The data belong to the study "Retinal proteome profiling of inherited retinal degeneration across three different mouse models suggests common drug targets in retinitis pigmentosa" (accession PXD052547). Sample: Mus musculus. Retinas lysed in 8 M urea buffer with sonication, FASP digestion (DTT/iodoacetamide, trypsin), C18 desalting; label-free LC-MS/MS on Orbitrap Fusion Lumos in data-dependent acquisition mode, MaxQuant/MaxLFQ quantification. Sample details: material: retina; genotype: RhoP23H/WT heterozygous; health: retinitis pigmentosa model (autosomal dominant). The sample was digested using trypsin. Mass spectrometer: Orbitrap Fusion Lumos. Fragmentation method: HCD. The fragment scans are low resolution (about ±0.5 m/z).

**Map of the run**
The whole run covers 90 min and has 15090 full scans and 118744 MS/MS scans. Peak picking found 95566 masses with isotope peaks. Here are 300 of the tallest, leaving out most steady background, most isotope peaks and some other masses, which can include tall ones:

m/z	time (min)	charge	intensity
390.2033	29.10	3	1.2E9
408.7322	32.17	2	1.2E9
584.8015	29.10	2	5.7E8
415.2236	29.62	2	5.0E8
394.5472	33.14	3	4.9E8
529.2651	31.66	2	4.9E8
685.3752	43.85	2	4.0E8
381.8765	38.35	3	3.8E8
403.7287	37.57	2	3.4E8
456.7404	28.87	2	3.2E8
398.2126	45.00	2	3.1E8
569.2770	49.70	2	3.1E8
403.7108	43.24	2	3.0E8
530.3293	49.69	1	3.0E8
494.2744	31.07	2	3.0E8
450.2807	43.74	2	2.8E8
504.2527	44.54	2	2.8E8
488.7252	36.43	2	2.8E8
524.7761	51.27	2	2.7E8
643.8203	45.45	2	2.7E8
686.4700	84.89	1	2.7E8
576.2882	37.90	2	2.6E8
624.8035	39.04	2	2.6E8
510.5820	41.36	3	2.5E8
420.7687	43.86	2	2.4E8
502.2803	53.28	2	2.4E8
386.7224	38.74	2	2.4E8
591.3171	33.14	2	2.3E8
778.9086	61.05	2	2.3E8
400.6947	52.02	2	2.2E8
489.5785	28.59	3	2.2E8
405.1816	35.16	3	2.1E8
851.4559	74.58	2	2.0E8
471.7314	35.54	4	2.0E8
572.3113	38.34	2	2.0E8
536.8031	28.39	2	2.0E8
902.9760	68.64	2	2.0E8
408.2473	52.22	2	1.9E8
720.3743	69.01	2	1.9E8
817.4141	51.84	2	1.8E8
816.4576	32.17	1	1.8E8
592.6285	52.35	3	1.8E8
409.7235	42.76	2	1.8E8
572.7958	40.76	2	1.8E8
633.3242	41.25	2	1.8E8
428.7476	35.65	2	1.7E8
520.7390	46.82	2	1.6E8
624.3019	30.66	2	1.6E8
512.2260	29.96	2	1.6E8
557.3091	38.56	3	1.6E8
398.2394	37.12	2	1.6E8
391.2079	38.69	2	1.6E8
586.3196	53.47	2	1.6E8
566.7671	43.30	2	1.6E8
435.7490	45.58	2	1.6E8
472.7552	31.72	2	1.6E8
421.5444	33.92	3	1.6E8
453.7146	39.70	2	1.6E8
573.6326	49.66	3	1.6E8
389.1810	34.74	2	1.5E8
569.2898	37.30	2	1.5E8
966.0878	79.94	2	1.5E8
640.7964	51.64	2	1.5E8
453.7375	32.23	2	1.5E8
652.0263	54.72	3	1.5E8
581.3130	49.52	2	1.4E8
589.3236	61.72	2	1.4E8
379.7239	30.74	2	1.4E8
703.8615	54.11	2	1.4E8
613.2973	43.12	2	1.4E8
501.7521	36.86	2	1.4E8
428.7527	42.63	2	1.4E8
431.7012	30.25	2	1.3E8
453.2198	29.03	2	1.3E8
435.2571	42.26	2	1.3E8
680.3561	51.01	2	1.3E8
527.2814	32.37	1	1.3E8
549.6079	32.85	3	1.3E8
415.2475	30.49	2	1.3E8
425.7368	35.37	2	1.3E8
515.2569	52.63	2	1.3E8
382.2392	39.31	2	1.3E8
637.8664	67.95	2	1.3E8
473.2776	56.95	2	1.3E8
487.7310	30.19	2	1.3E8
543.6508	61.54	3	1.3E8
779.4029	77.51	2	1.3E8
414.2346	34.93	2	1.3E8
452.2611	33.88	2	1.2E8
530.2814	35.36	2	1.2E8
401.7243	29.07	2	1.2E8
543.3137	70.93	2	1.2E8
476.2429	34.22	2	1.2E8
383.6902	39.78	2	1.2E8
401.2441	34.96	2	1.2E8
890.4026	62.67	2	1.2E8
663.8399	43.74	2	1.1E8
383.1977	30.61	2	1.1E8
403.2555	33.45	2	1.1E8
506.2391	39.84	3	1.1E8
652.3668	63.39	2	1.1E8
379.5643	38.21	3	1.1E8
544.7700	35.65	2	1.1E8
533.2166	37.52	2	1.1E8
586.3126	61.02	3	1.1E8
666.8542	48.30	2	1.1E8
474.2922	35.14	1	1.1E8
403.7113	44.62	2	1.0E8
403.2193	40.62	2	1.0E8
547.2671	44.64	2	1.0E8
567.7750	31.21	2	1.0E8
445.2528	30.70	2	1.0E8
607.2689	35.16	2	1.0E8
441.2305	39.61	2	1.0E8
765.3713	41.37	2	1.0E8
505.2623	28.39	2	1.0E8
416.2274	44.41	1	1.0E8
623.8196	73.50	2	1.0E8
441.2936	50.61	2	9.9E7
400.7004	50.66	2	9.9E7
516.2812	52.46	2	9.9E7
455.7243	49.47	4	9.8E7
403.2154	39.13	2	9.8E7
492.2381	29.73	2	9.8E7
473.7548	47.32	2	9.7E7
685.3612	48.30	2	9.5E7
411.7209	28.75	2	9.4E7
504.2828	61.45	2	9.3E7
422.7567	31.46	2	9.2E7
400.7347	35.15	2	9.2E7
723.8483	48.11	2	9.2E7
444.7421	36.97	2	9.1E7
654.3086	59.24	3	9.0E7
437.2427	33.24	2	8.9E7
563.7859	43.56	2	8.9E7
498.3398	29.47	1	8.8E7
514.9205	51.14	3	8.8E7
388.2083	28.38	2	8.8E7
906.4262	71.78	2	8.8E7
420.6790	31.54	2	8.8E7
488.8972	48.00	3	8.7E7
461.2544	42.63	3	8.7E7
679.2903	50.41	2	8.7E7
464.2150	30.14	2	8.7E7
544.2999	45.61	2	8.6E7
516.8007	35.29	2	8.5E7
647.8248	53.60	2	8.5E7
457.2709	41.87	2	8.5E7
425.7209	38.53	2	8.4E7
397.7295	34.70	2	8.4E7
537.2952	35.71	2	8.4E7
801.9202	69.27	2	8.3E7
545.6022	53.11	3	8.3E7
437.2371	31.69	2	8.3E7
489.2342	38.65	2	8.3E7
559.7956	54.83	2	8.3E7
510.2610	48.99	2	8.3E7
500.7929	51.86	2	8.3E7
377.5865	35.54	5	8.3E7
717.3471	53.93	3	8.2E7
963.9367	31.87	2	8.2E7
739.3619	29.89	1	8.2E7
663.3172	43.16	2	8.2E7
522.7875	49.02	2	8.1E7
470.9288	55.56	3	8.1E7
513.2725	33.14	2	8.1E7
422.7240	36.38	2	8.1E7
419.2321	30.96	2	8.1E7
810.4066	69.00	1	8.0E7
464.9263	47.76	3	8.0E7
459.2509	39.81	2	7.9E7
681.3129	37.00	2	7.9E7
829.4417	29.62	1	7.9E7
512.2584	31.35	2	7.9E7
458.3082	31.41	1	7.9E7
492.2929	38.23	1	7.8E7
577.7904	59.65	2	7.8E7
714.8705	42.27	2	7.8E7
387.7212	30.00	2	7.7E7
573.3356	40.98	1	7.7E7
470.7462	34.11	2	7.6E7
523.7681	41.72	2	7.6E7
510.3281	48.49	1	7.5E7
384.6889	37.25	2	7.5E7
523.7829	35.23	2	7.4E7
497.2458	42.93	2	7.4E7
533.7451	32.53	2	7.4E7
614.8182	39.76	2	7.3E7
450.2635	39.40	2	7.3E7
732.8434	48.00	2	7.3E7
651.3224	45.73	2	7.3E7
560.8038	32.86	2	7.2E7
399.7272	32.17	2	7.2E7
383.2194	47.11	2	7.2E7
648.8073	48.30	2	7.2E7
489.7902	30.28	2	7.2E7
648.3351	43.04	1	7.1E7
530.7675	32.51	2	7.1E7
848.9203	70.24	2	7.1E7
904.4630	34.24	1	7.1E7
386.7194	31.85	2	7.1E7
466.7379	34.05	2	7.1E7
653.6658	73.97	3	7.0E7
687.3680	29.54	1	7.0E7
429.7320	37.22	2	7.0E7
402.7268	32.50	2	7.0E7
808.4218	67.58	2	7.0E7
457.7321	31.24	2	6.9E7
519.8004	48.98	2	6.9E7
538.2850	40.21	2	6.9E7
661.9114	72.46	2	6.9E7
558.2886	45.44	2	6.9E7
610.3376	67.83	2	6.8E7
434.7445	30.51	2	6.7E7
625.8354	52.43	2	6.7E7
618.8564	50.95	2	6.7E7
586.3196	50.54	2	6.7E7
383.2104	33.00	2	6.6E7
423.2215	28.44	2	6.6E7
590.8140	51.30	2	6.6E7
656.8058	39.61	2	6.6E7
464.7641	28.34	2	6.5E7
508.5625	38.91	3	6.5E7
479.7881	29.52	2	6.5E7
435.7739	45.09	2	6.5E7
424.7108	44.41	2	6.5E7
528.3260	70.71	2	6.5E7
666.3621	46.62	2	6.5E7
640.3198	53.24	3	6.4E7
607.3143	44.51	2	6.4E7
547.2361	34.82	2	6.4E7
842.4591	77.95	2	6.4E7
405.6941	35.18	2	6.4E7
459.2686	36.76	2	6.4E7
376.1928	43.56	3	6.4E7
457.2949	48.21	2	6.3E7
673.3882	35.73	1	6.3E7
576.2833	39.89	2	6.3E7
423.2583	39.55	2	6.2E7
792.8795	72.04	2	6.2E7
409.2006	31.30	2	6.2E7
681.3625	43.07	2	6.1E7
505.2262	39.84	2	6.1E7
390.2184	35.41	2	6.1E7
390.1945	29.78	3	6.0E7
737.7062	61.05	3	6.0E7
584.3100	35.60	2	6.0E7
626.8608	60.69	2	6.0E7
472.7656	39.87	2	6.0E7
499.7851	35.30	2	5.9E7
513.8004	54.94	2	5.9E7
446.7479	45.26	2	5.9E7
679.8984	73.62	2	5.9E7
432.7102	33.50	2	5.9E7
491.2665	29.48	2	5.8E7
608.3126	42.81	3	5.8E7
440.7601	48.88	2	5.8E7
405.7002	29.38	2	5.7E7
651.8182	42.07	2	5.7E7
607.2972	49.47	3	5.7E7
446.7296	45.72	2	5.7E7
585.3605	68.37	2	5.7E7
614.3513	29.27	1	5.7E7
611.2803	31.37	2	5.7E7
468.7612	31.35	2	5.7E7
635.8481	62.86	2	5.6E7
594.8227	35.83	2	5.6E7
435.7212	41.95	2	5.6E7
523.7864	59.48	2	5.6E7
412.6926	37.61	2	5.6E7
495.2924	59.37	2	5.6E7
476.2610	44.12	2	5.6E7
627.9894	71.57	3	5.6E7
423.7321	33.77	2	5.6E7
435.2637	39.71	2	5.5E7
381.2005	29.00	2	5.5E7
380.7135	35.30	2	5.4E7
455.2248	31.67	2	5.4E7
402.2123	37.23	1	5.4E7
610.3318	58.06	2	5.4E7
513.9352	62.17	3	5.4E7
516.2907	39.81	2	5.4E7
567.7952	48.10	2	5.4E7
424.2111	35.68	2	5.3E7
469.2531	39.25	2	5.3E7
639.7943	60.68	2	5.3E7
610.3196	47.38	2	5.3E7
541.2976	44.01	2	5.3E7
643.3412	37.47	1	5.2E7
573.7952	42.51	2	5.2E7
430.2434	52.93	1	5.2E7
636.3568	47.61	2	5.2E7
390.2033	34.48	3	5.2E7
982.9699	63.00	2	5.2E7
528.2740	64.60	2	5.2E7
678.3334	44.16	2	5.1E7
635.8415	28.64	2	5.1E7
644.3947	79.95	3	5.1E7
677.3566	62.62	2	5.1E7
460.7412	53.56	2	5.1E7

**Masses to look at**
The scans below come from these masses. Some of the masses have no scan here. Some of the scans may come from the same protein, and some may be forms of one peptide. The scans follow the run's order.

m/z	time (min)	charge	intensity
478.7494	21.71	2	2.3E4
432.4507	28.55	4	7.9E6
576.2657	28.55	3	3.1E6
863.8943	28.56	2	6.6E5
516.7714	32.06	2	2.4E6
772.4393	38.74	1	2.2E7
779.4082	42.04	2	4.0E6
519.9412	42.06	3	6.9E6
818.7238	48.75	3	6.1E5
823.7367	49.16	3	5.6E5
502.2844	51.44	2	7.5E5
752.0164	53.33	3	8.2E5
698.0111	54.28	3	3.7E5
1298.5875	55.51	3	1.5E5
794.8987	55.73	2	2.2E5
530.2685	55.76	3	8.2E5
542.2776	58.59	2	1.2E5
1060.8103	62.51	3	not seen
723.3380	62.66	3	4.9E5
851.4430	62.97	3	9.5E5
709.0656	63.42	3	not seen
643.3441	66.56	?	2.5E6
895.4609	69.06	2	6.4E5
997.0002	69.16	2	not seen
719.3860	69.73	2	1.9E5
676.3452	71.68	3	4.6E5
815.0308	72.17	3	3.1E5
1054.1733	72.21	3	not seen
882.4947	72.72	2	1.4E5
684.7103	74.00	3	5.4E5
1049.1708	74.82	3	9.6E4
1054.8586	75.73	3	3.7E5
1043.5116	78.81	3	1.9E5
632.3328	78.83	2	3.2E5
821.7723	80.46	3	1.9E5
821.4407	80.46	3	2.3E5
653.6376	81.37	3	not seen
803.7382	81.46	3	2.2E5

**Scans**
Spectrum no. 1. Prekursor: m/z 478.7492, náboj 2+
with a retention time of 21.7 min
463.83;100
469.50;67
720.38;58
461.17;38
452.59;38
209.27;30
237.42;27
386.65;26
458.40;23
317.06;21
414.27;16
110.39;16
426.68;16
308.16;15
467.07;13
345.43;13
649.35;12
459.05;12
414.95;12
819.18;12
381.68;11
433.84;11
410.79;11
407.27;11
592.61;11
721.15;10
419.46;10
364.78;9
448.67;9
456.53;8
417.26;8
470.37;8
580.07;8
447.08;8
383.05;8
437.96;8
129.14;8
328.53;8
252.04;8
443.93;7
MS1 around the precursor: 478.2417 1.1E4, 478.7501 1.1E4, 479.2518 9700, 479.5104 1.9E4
Peak labels:
649.35 → y6
720.38 → y7 +A
308.16 → b3 +HVA
209.27 → a2
469.50 → prec-H2O++
Proposed peptide: HVAGSTQTR
Est. probability: 0.99
Alternatives: nothing close

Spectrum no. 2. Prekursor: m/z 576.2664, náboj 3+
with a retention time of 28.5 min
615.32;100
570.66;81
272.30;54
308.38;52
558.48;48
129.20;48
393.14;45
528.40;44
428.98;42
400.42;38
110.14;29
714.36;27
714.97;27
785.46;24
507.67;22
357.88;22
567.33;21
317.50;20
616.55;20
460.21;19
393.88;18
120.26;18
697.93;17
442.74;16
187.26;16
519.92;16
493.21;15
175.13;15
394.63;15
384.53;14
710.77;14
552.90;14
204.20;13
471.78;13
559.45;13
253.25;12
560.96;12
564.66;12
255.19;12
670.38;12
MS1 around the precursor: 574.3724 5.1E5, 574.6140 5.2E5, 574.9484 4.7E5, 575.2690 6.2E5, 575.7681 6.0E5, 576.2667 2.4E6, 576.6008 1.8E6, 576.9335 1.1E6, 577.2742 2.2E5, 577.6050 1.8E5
Peak labels:
175.13 → y1 +R
272.30 → y2 +P
400.42 → y3 +K
528.40 → y4 +Q
615.32 → y5 +S
308.38 → y5++
714.36 → y6 +V
357.88 → y6++
471.78 → y8++ +VE
670.38 → b5
785.46 → b6 +D
393.14 → b6++
442.74 → b7++ +V
507.67 → b8++ +E
255.19 → y2-NH3
570.66 → prec-H2O+++
110.14 → immonium H
Proposed peptide: C[Carbamidomethyl]EDHQDVEVSQKPR
Est. probability: 0.99
Alternatives: nothing close

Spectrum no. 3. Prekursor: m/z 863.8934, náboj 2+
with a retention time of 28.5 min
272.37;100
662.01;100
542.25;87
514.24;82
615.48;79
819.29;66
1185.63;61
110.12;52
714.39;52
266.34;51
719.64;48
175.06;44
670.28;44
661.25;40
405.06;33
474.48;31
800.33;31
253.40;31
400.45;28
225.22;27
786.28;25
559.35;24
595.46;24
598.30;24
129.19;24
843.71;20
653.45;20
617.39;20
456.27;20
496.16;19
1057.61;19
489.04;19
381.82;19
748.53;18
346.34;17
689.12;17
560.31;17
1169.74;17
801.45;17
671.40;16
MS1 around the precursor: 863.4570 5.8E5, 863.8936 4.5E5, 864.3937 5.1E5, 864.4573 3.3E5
The same neutral mass as scan 2, at another charge and at about the same time. Shared peaks include scan 2's b5, y1, y2, y3, y5 and y6.
Peak labels:
175.06 → y1 +R
272.37 → y2 +P
400.45 → y3 +K
615.48 → y5 +SQ
714.39 → y6 +V
843.71 → y7 +E
1057.61 → y9 +DV
1185.63 → y10 +Q
662.01 → y11++ +H
719.64 → y12++ +D
405.06 → b3 +C[Carbamidomethyl]ED
542.25 → b4 +H
670.28 → b5 +Q
598.30 → y5-NH3
514.24 → a4
110.12 → immonium H
671.40 → b5 isotope
Proposed peptide: C[Carbamidomethyl]EDHQDVEVSQKPR
Est. probability: 0.99
Alternatives: nothing close

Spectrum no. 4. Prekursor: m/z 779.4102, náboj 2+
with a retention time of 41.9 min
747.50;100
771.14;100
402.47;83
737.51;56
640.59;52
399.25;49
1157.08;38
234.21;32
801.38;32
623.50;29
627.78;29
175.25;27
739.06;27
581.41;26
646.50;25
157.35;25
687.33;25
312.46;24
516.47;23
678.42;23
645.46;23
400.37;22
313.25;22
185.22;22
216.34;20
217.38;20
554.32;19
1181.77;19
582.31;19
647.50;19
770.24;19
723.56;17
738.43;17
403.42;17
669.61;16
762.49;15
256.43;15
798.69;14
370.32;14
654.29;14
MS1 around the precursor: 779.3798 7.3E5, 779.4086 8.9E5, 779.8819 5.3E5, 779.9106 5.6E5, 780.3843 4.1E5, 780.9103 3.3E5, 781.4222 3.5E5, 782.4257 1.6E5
Peak labels:
234.21 → y2 +SK
402.47 → y4 +PA
516.47 → y5 +N
640.59 → b6
798.69 → b8 +SA
627.78 → b12++
216.34 → y2-H2O
623.50 → b6-NH3
403.42 → y4 isotope
Proposed peptide: RPISADSAIMNPASK
Est. probability: 0.98
Alternatives: nothing close

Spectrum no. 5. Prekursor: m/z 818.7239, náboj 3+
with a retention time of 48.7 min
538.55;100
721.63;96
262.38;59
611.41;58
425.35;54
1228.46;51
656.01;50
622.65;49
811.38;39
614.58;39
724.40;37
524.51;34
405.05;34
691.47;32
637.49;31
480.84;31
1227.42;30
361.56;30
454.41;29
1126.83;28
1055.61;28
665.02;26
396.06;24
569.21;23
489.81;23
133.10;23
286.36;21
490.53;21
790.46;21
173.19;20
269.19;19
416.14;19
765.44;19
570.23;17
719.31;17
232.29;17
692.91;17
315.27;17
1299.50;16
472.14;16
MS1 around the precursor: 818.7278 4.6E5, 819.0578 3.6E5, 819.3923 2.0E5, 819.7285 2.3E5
Peak labels:
262.38 → y2 +SR
425.35 → y3 +Y
538.55 → y4 +L
637.49 → y5 +V
724.40 → y6 +S
811.38 → y7 +S
1055.61 → y9 +ED
1126.83 → y10 +A
286.36 → b2 +ER
454.41 → b4 +PA
622.65 → b6 +PA
721.63 → b7 +V
361.56 → b7++
405.05 → b8++ +S
665.02 → b13++
269.19 → b2-NH3
790.46 → b8-H2O
656.01 → b13-H2O++
691.47 → b14-H2O++
614.58 → y11++ or b12++
1227.42 → y11 or b12
Proposed peptide: ERPAPAVSSTC[Carbamidomethyl]ATAEDSSVLYSR
Est. probability: 0.99
Alternatives: nothing close

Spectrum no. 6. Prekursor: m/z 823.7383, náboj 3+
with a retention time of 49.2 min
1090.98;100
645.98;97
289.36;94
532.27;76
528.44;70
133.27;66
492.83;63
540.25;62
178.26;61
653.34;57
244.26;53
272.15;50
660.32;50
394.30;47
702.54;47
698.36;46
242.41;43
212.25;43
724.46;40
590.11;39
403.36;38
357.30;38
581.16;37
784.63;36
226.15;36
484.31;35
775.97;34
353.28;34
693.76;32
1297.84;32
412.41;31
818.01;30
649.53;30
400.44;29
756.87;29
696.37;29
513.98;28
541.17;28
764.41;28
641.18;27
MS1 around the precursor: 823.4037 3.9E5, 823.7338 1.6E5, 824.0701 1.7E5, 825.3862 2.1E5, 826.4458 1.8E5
Peak labels:
412.41 → y3 +QHK
540.25 → y4 +Q
653.34 → y5 +I
698.36 → y12++
784.63 → y14++ +TA
1090.98 → y19++
289.36 → b2 +C[Carbamidomethyl]Q
403.36 → b3 +N
532.27 → b4 +E
660.32 → b5 +Q
394.30 → y3-H2O
133.27 → a1
764.41 → y6-NH3 or y20-H2O+++
541.17 → y4 isotope
Proposed peptide: C[Carbamidomethyl]QNEQLQTAVTQQASQIQQHK at M+1
Est. probability: 0.75
Alternatives: something else [0.25]

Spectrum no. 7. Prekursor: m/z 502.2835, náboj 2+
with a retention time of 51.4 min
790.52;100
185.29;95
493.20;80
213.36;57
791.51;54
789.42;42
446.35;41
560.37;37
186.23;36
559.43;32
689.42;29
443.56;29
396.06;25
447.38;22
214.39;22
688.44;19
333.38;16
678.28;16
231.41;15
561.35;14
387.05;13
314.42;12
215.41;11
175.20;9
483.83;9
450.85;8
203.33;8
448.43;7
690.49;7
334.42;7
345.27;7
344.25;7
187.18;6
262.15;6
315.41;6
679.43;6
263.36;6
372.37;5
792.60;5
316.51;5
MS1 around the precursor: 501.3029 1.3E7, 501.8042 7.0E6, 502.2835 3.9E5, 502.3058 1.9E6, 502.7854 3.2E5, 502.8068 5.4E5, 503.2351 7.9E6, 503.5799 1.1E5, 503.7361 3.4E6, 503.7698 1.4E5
Peak labels:
333.38 → y2 +WK
446.35 → y3 +I
689.42 → y5 +KD
345.27 → y5++
790.52 → y6 +T
396.06 → y6++
443.56 → b4
493.20 → prec-H2O++
690.49 → y5 isotope
791.51 → y6 isotope
Proposed peptide: NVTKDIWK
Est. probability: 0.98
Alternatives: nothing close

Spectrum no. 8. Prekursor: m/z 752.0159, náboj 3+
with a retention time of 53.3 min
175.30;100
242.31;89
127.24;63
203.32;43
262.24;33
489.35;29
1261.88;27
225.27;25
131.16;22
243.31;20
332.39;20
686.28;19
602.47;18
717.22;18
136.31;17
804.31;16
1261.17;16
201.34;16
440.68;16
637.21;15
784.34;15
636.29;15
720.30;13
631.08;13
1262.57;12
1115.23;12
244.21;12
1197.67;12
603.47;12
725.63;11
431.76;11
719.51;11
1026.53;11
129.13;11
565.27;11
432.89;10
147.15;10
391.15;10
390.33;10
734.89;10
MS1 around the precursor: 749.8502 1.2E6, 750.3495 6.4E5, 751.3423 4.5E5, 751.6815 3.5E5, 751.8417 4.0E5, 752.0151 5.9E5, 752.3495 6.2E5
Peak labels:
147.15 → y1 +K
262.24 → y2 +D
489.35 → y5 +GGL
602.47 → y6 +I
804.31 → y8 +SD
203.32 → b2 +AM
332.39 → b3 +E
725.63 → b12++
129.13 → y1-H2O
175.30 → a2
717.22 → y7 or b12-NH3++
136.31 → immonium Y
Proposed peptide: AMEVDERPTEQYSDIGGLDK at M+1
Est. probability: 0.30
Alternatives: AMEVDERPTEQ[Deamidated]YSDIGGLDK [0.05]; something else [0.65]

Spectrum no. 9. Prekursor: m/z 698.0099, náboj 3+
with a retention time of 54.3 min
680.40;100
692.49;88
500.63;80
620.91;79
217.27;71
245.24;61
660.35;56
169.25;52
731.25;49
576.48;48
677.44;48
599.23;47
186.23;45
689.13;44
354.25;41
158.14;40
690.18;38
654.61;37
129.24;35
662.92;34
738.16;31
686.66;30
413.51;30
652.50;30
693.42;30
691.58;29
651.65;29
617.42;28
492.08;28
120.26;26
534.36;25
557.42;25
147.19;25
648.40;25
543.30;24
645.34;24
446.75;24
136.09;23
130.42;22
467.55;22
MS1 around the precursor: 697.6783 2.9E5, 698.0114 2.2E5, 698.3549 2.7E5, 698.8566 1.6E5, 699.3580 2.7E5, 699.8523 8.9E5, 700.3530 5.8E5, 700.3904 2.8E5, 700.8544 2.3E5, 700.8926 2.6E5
Peak labels: no assignments
Proposed peptide: unidentified

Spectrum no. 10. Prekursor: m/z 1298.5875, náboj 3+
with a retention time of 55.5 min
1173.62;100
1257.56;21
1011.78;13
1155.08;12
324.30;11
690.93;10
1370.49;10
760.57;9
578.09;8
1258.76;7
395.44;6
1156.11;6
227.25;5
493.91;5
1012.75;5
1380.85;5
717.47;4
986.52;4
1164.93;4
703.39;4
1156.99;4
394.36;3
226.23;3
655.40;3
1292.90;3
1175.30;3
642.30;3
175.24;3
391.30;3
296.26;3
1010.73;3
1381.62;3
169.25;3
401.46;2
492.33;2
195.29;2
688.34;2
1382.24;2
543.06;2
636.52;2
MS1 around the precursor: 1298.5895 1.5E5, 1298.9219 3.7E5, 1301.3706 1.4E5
Peak labels:
175.24 → y1 +R
391.30 → y3 +SE
703.39 → y6 +PSQ
760.57 → y7 +G
986.52 → y9 +PE
493.91 → y9++
642.30 → y12++ +EPA
1011.78 → y19++
1292.90 → y25++
1370.49 → b28++
169.25 → a2
690.93 → y13++ or b15++
Proposed peptide: VPAPESTASDEAPGAPAPPEPPESC[Carbamidomethyl]APEPAPEGPSQSER at M+1
Est. probability: 0.25
Alternatives: something else [0.75]

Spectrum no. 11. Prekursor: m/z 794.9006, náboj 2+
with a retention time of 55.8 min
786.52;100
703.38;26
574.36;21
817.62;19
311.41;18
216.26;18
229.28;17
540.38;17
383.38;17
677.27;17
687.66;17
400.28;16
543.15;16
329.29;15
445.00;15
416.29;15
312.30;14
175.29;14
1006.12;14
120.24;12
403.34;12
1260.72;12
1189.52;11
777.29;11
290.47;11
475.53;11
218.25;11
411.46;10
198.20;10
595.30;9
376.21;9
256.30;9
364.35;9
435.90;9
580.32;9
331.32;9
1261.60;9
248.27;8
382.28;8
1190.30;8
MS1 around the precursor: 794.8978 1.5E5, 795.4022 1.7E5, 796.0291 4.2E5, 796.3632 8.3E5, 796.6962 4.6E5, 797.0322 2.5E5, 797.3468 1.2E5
Peak labels:
175.29 → y1 +R
290.47 → y2 +D
403.34 → y3 +L
540.38 → y4 +H
703.38 → y5 +Y
817.62 → y6 +N
1189.52 → y9 +C[Carbamidomethyl]IV
595.30 → y9++
1260.72 → y10 +A
687.66 → y11++ +L
216.26 → b2 +QS
329.29 → b3 +L
400.28 → b4 +A
198.20 → b2-H2O
311.41 → b3-H2O
382.28 → b4-H2O
383.38 → b4-NH3
543.15 → b5-NH3
1261.60 → y10 isotope
Proposed peptide: QSLAC[Carbamidomethyl]IVNYHLDR
Est. probability: 0.99
Alternatives: nothing close

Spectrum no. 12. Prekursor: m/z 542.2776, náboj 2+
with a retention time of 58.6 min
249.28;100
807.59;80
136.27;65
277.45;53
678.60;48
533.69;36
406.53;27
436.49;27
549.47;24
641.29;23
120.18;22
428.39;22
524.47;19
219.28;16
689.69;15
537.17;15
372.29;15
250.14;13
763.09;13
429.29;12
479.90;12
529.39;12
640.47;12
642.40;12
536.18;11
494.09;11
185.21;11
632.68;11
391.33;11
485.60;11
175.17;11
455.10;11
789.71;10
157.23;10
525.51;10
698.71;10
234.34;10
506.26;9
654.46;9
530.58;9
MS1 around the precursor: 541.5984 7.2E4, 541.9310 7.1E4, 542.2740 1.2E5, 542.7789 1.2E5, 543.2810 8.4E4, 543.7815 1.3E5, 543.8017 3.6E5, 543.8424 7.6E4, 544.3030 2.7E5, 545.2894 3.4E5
Peak labels:
175.17 → y1 +R
436.49 → y3 +NF
549.47 → y4 +L
678.60 → y5 +E
807.59 → y6 +E
277.45 → b2 +YL
406.53 → b3 +E
249.28 → a2
533.69 → prec-H2O++
120.18 → immonium F
Proposed peptide: YLEELNFR
Est. probability: 0.99
Alternatives: nothing close

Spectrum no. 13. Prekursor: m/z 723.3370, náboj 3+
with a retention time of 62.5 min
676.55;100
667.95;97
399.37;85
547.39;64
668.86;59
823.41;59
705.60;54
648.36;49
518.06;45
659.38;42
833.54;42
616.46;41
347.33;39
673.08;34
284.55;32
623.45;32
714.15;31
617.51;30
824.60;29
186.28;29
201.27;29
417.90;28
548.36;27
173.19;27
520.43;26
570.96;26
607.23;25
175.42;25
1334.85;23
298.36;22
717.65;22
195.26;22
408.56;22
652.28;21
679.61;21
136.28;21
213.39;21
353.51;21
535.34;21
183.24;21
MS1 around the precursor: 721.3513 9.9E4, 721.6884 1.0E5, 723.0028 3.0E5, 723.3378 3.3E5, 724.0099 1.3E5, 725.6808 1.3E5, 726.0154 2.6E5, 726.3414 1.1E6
Peak labels:
175.42 → y1 +R
347.33 → y3 +GD
547.39 → y5 +SI
676.55 → y6 +E
823.41 → y7 +F
1334.85 → y12
667.95 → y12++
195.26 → b2 +GH
520.43 → b5 +PDL
648.36 → b6 +Q
705.60 → b7 +G
353.51 → b7++
833.54 → b8 +Q
616.46 → b12++
673.08 → b13++ +I
408.56 → b8-H2O++
548.36 → y5 isotope
Proposed peptide: GHPDLQGQPADDIFESIGDR at M+1
Est. probability: 0.85
Alternatives: something else [0.15]

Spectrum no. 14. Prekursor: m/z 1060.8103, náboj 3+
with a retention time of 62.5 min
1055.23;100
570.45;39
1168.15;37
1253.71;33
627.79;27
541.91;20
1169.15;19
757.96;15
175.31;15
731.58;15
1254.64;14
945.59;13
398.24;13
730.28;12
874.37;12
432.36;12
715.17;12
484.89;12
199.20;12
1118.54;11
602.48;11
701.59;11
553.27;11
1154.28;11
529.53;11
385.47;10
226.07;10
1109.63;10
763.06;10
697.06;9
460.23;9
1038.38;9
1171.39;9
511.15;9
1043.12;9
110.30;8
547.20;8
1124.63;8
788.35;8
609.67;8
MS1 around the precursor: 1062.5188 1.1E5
Peak labels:
175.31 → y1 +R
432.36 → y4 +VAS
602.48 → y6 +AV
945.59 → y11
541.91 → y12++ +H
570.45 → y13++ +G
627.79 → y14++ +D
701.59 → y15++ +F
757.96 → y16++ +L
1124.63 → y21++
1168.15 → y22++ +S
460.23 → b4
547.20 → b5 +S
1118.54 → b19++
1154.28 → b20++ +A
788.35 → b21+++ +G
226.07 → b2-H2O
1109.63 → b19-H2O++
1055.23 → prec-H2O+++
Proposed peptide: ENSESEGISC[Carbamidomethyl]HYWSLFDGHAGSGAAVVASR
Est. probability: 0.99
Alternatives: nothing close

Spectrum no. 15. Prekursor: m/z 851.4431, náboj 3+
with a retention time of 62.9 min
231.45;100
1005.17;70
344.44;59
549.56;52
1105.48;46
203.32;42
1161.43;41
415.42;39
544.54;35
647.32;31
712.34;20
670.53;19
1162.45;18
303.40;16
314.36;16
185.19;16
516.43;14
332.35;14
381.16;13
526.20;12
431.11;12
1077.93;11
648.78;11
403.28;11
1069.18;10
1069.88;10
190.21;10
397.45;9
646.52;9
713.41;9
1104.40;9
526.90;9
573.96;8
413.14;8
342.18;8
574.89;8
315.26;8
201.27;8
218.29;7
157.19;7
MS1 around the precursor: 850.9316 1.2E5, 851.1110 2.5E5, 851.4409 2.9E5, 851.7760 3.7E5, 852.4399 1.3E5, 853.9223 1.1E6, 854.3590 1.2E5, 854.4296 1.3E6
Peak labels:
218.29 → y2 +AK
549.56 → y5 +PAY
712.34 → y6 +Y
1069.18 → y19++
1161.43 → y21++ +LA
231.45 → b2 +TE
344.44 → b3 +L
415.42 → b4 +A
544.54 → b5 +E
647.32 → b12++
201.27 → y2-NH3
397.45 → b4-H2O
203.32 → a2
516.43 → a5
713.41 → y6 isotope
Proposed peptide: TELAEPIAIRPTSETVMYPAYAK at M+1
Est. probability: 0.35
Alternatives: something else [0.65]

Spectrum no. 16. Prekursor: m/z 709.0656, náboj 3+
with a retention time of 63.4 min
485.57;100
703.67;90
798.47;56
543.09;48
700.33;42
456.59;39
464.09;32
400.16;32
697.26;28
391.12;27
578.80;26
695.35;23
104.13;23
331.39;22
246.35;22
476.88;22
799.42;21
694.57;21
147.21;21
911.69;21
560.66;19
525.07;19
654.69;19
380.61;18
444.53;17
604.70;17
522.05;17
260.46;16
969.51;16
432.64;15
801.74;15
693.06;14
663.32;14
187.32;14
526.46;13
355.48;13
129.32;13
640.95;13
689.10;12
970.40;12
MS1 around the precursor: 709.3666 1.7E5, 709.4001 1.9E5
Against scan 4, this peptide measures about 567.37 Da heavier. Shared peaks include scan 4's b8. Shifted by that mass: scan 4's y2 to 801.74 (y7 here), y4 to 969.51 (y9 here).
Peak labels:
147.21 → y1 +K
260.46 → y2 +L
331.39 → y3 +A
444.53 → y4 +I
801.74 → y7 +SK[Carbamyl]V
969.51 → y9 +PA
485.57 → y9++
700.33 → y13++
798.47 → b8
400.16 → b8++
911.69 → b9 +I
456.59 → b9++
522.05 → b10++ +M
578.80 → b11++ +N
663.32 → b13++ +PA
526.46 → y5-NH3
129.32 → a1 or y1-H2O
104.13 → immonium M
799.42 → b8 isotope
970.40 → y9 isotope
Proposed peptide: RPISADSAIMNPASK[Carbamyl]VIALK
Est. probability: 0.90
Alternatives: nothing close

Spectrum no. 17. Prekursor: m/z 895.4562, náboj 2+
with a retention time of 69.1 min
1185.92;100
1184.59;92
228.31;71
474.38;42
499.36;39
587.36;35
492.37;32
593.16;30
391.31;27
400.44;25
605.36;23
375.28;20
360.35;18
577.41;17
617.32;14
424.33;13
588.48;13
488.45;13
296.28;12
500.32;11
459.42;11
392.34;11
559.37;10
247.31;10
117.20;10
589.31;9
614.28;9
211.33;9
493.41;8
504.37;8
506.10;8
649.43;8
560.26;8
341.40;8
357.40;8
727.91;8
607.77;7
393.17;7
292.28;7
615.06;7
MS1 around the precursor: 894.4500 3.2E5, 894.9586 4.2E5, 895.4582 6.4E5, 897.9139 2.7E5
Peak labels:
400.44 → y4
499.36 → y5 +V
614.28 → y6 +D
1184.59 → y12
593.16 → y12++
649.43 → y13++ +L
228.31 → b2 +VQ
391.31 → b3 +Y
492.37 → b4 +T
605.36 → b5 +L
211.33 → b2-NH3
474.38 → b4-H2O
587.36 → b5-H2O
577.41 → a5
493.41 → b4 isotope
500.32 → y5 isotope
Proposed peptide: VQYTLPDGSTLDVGPAR at M+1
Est. probability: 0.90
Alternatives: nothing close

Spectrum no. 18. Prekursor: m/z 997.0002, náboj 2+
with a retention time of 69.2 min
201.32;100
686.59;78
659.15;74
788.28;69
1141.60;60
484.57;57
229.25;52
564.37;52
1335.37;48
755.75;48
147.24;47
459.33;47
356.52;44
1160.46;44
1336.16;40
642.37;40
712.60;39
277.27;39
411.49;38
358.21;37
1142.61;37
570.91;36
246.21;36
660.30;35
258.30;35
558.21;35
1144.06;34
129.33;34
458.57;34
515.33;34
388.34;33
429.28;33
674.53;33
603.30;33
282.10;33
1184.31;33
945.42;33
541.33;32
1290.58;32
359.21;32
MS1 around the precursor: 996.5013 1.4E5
Peak labels:
147.24 → y1 +K
246.21 → y2 +V
674.53 → y6
945.42 → y9 +GVD
1160.46 → y11 +SQ
201.32 → b2 +EA
429.28 → b4 +VE
Proposed peptide: EAVEQFESQGVDLSN[Deamidated]IVK
Est. probability: 0.50
Alternatives: EAVEQFESQGVDLSNIVK at M+1 [0.20]; EAVEQ[Deamidated]FESQGVDLSNIVK [0.15]; something else [0.15]

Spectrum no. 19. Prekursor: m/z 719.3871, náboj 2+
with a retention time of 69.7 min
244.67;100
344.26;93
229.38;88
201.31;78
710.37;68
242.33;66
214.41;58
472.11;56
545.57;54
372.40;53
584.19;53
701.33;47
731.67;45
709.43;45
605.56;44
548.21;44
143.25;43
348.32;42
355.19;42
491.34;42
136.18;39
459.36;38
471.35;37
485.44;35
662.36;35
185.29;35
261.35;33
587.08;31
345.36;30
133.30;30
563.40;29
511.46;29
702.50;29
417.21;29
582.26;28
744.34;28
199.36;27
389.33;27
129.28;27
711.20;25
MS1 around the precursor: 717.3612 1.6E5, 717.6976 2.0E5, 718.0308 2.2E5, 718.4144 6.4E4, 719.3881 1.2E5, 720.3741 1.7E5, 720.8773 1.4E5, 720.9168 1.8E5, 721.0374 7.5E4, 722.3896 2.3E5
Peak labels:
372.40 → y3 +KPK
485.44 → y4 +I
731.67 → y6 +FV
548.21 → y9++ +FSE
605.56 → y10++ +D
229.38 → b2 +DL
344.26 → b3 +D
491.34 → b4 +F
129.28 → y1-H2O
201.31 → a2
710.37 → prec-H2O++
Proposed peptide: DLDFSEFVIKPK
Est. probability: 0.99
Alternatives: nothing close

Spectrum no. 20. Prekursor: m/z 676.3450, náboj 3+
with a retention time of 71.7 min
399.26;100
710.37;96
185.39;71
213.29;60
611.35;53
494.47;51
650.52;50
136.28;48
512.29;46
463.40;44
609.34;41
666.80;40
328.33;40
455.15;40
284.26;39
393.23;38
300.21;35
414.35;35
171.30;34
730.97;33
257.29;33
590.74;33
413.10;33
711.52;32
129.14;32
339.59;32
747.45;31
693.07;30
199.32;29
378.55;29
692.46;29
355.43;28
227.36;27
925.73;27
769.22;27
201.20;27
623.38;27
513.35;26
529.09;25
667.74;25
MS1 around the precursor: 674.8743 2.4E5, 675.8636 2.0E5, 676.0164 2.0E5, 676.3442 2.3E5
Peak labels:
393.23 → y3 +FAR
609.34 → y5 +DT
710.37 → y6 +T
463.40 → y8++ +TN
129.14 → b2 +GA
257.29 → b3 +Q
328.33 → b4 +A
399.26 → b5 +A
512.29 → b6 +I
611.35 → b7 +V
692.46 → b8-H2O
136.28 → immonium Y
711.52 → y6 isotope
Proposed peptide: GAQAAIVVYDITNTDTFAR at M+1
Est. probability: 0.80
Alternatives: GAQAAIVVYDITN[Deamidated]TDTFAR [0.05]; something else [0.15]

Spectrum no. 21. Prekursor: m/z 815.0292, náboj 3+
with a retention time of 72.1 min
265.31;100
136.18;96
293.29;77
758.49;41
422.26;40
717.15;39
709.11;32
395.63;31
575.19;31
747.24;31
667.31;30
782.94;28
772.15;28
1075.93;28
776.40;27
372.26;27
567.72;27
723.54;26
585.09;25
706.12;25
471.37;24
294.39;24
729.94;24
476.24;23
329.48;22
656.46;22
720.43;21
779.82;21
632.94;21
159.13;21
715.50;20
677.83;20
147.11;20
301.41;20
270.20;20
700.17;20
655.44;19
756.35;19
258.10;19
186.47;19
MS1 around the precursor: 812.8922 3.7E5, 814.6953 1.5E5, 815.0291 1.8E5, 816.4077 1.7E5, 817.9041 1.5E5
Peak labels:
147.11 → y1 +K
717.15 → y6
723.54 → y12++
779.82 → y13++ +I
1075.93 → y18++
422.26 → b3 +YEE
585.09 → b4 +Y
700.17 → b5 +D
265.31 → a2
293.29 → b2 or b4++
136.18 → immonium Y
159.13 → immonium W
Proposed peptide: YEEYDNAIITMMN[Deamidated]HPTDAWK
Est. probability: 0.35
Alternatives: YEEYDNAIITMMNHPTDAWK at M+1 [0.25]; something else [0.40]

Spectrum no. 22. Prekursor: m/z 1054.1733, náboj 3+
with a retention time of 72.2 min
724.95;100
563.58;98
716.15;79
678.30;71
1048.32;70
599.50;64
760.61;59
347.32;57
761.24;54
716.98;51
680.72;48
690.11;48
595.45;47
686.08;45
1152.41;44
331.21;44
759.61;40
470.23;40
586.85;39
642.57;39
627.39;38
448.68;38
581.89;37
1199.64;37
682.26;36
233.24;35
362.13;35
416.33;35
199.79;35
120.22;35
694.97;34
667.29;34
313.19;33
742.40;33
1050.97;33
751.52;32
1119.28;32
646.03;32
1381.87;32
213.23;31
Peak labels:
347.32 → y3 +TVK
563.58 → y5 +DT
678.30 → y6 +D
1199.64 → y22++
470.23 → b4
599.50 → b5 +E
724.95 → b13++
760.61 → b14++ +A
1048.32 → prec-H2O+++
120.22 → immonium F
Proposed peptide: GQFHEYQESTIGAAFLTQTVC[Carbamidomethyl]LDDTTVK at M+1
Est. probability: 0.85
Alternatives: something else [0.15]

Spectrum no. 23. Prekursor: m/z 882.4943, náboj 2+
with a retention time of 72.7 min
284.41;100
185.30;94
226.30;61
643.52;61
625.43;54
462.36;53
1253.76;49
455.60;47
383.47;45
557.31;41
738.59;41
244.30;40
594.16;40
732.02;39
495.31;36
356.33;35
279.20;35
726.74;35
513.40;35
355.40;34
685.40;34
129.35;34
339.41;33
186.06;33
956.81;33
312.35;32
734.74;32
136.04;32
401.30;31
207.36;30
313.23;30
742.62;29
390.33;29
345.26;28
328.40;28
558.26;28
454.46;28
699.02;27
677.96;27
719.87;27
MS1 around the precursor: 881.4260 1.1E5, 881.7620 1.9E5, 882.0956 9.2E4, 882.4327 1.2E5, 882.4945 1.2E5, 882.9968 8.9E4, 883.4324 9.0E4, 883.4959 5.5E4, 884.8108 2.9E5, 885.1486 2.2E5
Peak labels:
462.36 → y4
625.43 → y5 +Y
738.59 → y6 +L
1253.76 → y11
185.30 → b2 +IA
284.41 → b3 +V
383.47 → b4 +V
129.35 → y1-H2O
136.04 → immonium Y
Proposed peptide: IAVVQTTDVVLYSLDK
Est. probability: 0.90
Alternatives: nothing close

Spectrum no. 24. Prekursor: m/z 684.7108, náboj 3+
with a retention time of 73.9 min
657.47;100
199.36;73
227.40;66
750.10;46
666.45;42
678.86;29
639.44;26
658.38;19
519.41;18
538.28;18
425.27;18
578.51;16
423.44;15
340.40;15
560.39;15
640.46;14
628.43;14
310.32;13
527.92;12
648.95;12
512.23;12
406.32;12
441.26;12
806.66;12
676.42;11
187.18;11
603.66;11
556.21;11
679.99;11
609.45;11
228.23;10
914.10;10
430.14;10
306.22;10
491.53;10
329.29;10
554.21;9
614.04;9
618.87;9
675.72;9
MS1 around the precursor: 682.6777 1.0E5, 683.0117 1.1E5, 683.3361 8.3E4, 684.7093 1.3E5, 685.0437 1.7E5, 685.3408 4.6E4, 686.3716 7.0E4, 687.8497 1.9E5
Peak labels:
406.32 → y4
560.39 → y6 +PG
657.47 → y7 +P
329.29 → y7++
527.92 → y10++ +FLH
578.51 → y11++ +T
750.10 → y14++ +EDV
806.66 → y15++ +L
538.28 → y15+++
227.40 → b2 +II
340.40 → b3 +L
639.44 → y7-H2O
423.44 → b4-H2O
199.36 → a2
678.86 → prec-H2O+++
658.38 → y7 isotope
Proposed peptide: IILTLEDVTFLHPPGGSSR
Est. probability: 0.99
Alternatives: nothing close

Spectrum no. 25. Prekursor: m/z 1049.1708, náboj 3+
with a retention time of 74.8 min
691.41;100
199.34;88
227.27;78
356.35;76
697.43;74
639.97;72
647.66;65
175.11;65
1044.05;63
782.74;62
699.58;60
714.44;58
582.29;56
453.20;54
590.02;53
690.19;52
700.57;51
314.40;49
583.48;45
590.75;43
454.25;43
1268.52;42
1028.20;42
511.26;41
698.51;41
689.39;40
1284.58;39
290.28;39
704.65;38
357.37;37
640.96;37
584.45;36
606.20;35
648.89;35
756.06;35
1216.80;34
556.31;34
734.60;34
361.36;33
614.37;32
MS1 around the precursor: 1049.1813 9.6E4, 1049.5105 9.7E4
Peak labels:
175.11 → y1 +R
290.28 → y2 +D
453.20 → y3 +Y
691.41 → y5 +TH
1284.58 → y10
699.58 → y11++ +L
756.06 → y12++ +I
1216.80 → y21++
227.27 → b2 +LL
356.35 → b3 +E
714.44 → b6 +MNL
690.19 → b12++
199.34 → a2
Proposed peptide: LLEMNLMHAPQ[Deamidated]VADAILGNQM[Oxidation]FTHYDR
Est. probability: 0.40
Alternatives: LLEMNLMHAPQVADAILGNQM[Oxidation]FTHYDR at M+1 [0.25]; something else [0.35]

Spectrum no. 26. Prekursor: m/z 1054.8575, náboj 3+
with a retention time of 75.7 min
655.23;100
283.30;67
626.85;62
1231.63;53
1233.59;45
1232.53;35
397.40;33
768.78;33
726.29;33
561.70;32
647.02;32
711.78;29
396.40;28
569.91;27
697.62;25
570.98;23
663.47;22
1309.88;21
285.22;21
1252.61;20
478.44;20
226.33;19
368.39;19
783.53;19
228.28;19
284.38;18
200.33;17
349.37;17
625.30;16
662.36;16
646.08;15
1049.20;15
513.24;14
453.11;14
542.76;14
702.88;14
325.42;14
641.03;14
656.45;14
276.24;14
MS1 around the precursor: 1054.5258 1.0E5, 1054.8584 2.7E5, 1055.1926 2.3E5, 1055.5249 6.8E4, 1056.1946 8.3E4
Peak labels:
349.37 → y3 +SDK
478.44 → y4 +E
625.30 → y5 +M[Oxidation]
726.29 → y6 +T
1231.63 → y11
276.24 → b2 +FQ
783.53 → b6
513.24 → b8++ +LQ[Deamidated]
1252.61 → b10 +NL
626.85 → b10++
1309.88 → b11 +G
768.78 → b13++ +IN
655.23 → b5 or b11++
1049.20 → prec-H2O+++
1232.53 → y11 isotope
Proposed peptide: FQEHLQLQ[Deamidated]NLGINPANIGFSTLTM[Oxidation]ESDK
Est. probability: 0.45
Alternatives: FQEHLQLQN[Deamidated]LGINPANIGFSTLTM[Oxidation]ESDK [0.25]; FQEHLQ[Deamidated]LQNLGINPANIGFSTLTM[Oxidation]ESDK [0.10]; FQ[Deamidated]EHLQLQNLGINPANIGFSTLTM[Oxidation]ESDK [0.10]; something else [0.10]

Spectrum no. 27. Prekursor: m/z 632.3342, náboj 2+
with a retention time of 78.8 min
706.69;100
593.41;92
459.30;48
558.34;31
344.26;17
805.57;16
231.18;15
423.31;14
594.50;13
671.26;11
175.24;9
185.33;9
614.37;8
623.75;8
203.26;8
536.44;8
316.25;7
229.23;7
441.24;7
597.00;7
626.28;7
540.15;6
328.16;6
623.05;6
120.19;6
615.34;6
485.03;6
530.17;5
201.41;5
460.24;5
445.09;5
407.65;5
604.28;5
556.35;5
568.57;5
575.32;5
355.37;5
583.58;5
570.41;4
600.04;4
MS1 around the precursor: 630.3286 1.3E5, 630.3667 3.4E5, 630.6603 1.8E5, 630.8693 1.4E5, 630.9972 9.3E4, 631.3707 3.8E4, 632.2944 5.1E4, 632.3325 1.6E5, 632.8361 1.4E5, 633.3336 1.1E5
Peak labels:
175.24 → y1 +R
423.31 → y3 +TF
536.44 → y4 +L
593.41 → y5 +G
706.69 → y6 +I
805.57 → y7 +V
231.18 → b2 +DD
344.26 → b3 +L
459.30 → b4 +D
558.34 → b5 +V
671.26 → b6 +I
441.24 → b4-H2O
203.26 → a2
316.25 → a3
120.19 → immonium F
460.24 → b4 isotope
594.50 → y5 isotope
Proposed peptide: DDLDVIGLTFR
Est. probability: 0.99
Alternatives: nothing close

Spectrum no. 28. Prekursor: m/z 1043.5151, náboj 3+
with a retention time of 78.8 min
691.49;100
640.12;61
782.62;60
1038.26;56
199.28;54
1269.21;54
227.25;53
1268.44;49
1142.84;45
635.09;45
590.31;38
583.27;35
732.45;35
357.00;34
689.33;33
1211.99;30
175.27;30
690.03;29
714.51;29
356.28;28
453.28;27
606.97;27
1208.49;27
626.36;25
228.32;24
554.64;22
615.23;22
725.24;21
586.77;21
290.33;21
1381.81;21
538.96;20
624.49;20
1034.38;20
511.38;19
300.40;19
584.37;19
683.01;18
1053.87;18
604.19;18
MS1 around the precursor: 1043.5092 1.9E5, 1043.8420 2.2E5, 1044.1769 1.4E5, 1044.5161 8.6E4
Peak labels:
175.27 → y1 +R
290.33 → y2 +D
453.28 → y3 +Y
590.31 → y4 +H
691.49 → y5 +T
1268.44 → y10
635.09 → y10++
1381.81 → y11 +L
1142.84 → y20++
1208.49 → y21++ +M
227.25 → b2 +LL
356.28 → b3 +E
714.51 → b6 +MNL
640.12 → b11++
689.33 → b12++ +V
725.24 → b13++ +A
782.62 → b14++ +D
583.27 → b5-H2O
199.28 → a2
Proposed peptide: LLEMNLMHAPQVADAILGNQMFTHYDR
Est. probability: 0.99
Alternatives: nothing close

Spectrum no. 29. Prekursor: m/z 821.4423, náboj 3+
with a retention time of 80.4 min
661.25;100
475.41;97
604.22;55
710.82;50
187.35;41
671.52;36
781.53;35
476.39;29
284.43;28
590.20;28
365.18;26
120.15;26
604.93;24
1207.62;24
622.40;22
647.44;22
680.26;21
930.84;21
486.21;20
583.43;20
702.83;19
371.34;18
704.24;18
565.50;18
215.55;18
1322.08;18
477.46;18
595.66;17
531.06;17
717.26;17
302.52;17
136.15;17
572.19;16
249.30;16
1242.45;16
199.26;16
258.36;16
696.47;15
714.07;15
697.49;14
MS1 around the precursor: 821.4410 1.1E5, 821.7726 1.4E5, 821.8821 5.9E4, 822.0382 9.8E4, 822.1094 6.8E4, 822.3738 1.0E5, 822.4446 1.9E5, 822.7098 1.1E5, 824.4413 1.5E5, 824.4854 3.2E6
Peak labels:
475.41 → y4
590.20 → y5 +D
583.43 → b5
680.26 → b6 +P
1207.62 → b11
604.22 → b11++
661.25 → b12++ +L
710.82 → b13++ +V
565.50 → b5-H2O
781.53 → a7
572.19 → y10++ or y5-H2O
120.15 → immonium F
476.39 → y4 isotope
Proposed peptide: FALNHPELVEGLVLINIDPC[Carbamidomethyl]AK
Est. probability: 0.90
Alternatives: nothing close

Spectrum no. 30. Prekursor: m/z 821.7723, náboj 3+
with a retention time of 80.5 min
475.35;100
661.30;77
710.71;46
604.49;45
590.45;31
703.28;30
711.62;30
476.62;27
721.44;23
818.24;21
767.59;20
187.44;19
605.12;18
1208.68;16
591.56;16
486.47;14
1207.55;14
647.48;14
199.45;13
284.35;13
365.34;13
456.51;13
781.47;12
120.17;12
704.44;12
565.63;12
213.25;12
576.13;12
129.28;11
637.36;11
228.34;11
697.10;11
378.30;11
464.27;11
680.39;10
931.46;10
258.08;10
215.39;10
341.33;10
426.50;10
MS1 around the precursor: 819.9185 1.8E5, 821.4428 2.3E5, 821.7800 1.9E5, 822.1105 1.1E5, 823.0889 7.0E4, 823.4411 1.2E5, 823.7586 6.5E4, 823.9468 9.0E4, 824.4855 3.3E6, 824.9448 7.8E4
Compared with scan 29, this peptide measures about 0.99 Da heavier. Shared peaks include scan 29's b6, b11, b11++, b12++, b13++, y4 and y5.
Peak labels:
378.30 → y3 +C[Carbamidomethyl]AK
475.35 → y4 +P
590.45 → y5 +D
703.28 → y6 +I
818.24 → y7 +N[Deamidated]
931.46 → y8 +I
680.39 → b6
576.13 → b10++
1207.55 → b11 +G
604.49 → b11++
661.30 → b12++ +L
710.71 → b13++ +V
120.17 → immonium F
591.56 → y5 isotope
704.44 → y6 isotope
Proposed peptide: FALNHPELVEGLVLIN[Deamidated]IDPC[Carbamidomethyl]AK
Est. probability: 0.85
Alternatives: FALN[Deamidated]HPELVEGLVLINIDPC[Carbamidomethyl]AK [0.05]

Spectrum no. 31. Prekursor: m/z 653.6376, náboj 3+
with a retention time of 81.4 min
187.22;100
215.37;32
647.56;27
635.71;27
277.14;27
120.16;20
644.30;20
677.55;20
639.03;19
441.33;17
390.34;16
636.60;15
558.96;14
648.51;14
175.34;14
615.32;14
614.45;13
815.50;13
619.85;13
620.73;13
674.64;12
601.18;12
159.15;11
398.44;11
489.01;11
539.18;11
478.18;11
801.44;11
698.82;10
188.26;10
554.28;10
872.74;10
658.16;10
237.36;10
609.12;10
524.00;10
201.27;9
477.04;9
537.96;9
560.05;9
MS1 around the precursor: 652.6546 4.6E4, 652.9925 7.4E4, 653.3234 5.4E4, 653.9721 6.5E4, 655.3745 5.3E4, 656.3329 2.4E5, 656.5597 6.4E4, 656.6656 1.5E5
Peak labels:
398.44 → y6++
635.71 → y11++
159.15 → b2 +TG
639.03 → b14++
647.56 → prec-H2O+++
Proposed peptide: TGSNISGASSDVSLDEQYK at M+1
Est. probability: 0.55
Alternatives: EEERQEALRQQEEER [0.05]; something else [0.40]

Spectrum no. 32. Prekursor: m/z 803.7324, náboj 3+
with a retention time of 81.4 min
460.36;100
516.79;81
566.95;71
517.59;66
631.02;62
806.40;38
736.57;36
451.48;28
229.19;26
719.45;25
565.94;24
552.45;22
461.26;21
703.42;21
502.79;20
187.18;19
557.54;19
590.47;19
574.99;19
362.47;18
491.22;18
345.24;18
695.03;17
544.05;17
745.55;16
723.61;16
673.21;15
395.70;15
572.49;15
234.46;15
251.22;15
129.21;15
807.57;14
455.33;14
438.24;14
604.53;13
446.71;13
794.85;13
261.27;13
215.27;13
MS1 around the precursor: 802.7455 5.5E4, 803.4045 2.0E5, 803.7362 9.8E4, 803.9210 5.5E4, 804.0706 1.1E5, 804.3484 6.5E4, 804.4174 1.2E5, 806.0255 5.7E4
Peak labels:
362.47 → y3 +QSK
491.22 → y4 +E
604.53 → y5 +L
719.45 → y6 +D
806.40 → y7 +S
574.99 → y10++ +QTL
251.22 → b2 +HL
590.47 → b5 +SDH
703.42 → b6 +L
395.70 → b7++ +S
516.79 → b9++ +EL
631.02 → b11++ +VE
695.03 → b12++ +Q
129.21 → y1-H2O
345.24 → y3-NH3
557.54 → b10-H2O++
460.36 → b8++ or y8++
736.57 → b13-H2O++ or y13-H2O++
745.55 → b13++ or y13++
807.57 → y7 isotope
Proposed peptide: HLSDHLSELVEQTLSDLEQSK at M+1
Est. probability: 0.50
Alternatives: HLSDHLSELVEQ[Deamidated]TLSDLEQSK [0.30]; something else [0.20]

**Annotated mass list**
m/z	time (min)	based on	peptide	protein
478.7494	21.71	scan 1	HVAGSTQTR	Gramd1b
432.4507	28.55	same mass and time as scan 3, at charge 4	C[Carbamidomethyl]EDHQDVEVSQKPR	Lbhd1
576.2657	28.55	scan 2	C[Carbamidomethyl]EDHQDVEVSQKPR	Lbhd1
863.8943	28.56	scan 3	C[Carbamidomethyl]EDHQDVEVSQKPR	Lbhd1
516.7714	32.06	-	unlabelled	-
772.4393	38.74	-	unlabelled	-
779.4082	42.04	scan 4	RPISADSAIMNPASK	Cltc
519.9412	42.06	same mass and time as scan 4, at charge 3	RPISADSAIMNPASK	Cltc
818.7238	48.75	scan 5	ERPAPAVSSTC[Carbamidomethyl]ATAEDSSVLYSR	Eprs1
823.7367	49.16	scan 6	C[Carbamidomethyl]QNEQLQTAVTQQASQIQQHK at M+1 (uncertain)	Uso1, if the peptide is right
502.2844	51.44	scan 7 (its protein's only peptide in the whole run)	NVTKDIWK	Pnldc1 (rests on one peptide)
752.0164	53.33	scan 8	AMEVDERPTEQYSDIGGLDK at M+1 (only a guess)	Psmc3, if the peptide is right
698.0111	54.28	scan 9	unlabelled	-
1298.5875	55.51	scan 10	VPAPESTASDEAPGAPAPPEPPESC[Carbamidomethyl]APEPAPEGPSQSER at M+1 (only a guess)	Mxra7, if the peptide is right
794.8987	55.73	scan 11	QSLAC[Carbamidomethyl]IVNYHLDR	Nectin1
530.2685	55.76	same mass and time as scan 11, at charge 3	QSLAC[Carbamidomethyl]IVNYHLDR	Nectin1
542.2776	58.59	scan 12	YLEELNFR	Usp11
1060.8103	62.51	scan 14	ENSESEGISC[Carbamidomethyl]HYWSLFDGHAGSGAAVVASR	Ppm1h
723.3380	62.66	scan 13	GHPDLQGQPADDIFESIGDR at M+1	Lman1
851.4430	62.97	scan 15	TELAEPIAIRPTSETVMYPAYAK at M+1 (only a guess)	Eprs1, if the peptide is right
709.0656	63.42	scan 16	RPISADSAIMNPASK[Carbamyl]VIALK	Cltc
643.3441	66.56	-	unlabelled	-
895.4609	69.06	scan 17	VQYTLPDGSTLDVGPAR at M+1	Actr1b
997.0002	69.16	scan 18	EAVEQFESQGVDLSN[Deamidated]IVK (modification uncertain)	Armc6
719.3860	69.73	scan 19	DLDFSEFVIKPK	Usp11
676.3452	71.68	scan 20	GAQAAIVVYDITNTDTFAR at M+1 (uncertain)	Rab5c
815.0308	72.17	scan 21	YEEYDNAIITMMN[Deamidated]HPTDAWK (only a guess)	Cltc, if the peptide is right
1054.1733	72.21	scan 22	GQFHEYQESTIGAAFLTQTVC[Carbamidomethyl]LDDTTVK at M+1	Rab5c
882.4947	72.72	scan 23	IAVVQTTDVVLYSLDK	Arr3
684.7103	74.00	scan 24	IILTLEDVTFLHPPGGSSR	Gucy2e
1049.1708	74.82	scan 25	LLEMNLMHAPQ[Deamidated]VADAILGNQM[Oxidation]FTHYDR (only a guess)	Cltc, if the peptide is right
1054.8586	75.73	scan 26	FQEHLQLQ[Deamidated]NLGINPANIGFSTLTM[Oxidation]ESDK (site uncertain)	Cltc
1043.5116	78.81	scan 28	LLEMNLMHAPQVADAILGNQMFTHYDR	Cltc
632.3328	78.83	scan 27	DDLDVIGLTFR	Arr3
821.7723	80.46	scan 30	FALNHPELVEGLVLIN[Deamidated]IDPC[Carbamidomethyl]AK (site uncertain)	Ndrg3
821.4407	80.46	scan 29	FALNHPELVEGLVLINIDPC[Carbamidomethyl]AK	Ndrg3
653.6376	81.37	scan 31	TGSNISGASSDVSLDEQYK at M+1 (uncertain)	Osbp, if the peptide is right
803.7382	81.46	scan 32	HLSDHLSELVEQTLSDLEQSK at M+1 (uncertain)	Snrnp200

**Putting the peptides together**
- Scans 4, 16, 26 and 28: 4 peptides of Clathrin heavy chain 1 (Cltc, Q68FD5). These scans cover residues 9-36, 64-83 and 584-610 of its 1675 residues. Scans 21 and 25 may belong here too.
- Scans 12 and 19: 2 peptides of Ubiquitin carboxyl-terminal hydrolase 11 (Usp11, Q99K46). These scans cover residues 290-297 and 810-821 of its 921 residues.
- Scans 20 and 22: 2 peptides of Ras-related protein Rab-5C (Rab5c, P35278). These scans cover residues 44-71 and 93-111 of its 216 residues.
- Scans 23 and 27: 2 peptides of Arrestin-C (Arr3, Q9EQP6). These scans cover residues 62-72 and 230-245 of its 381 residues.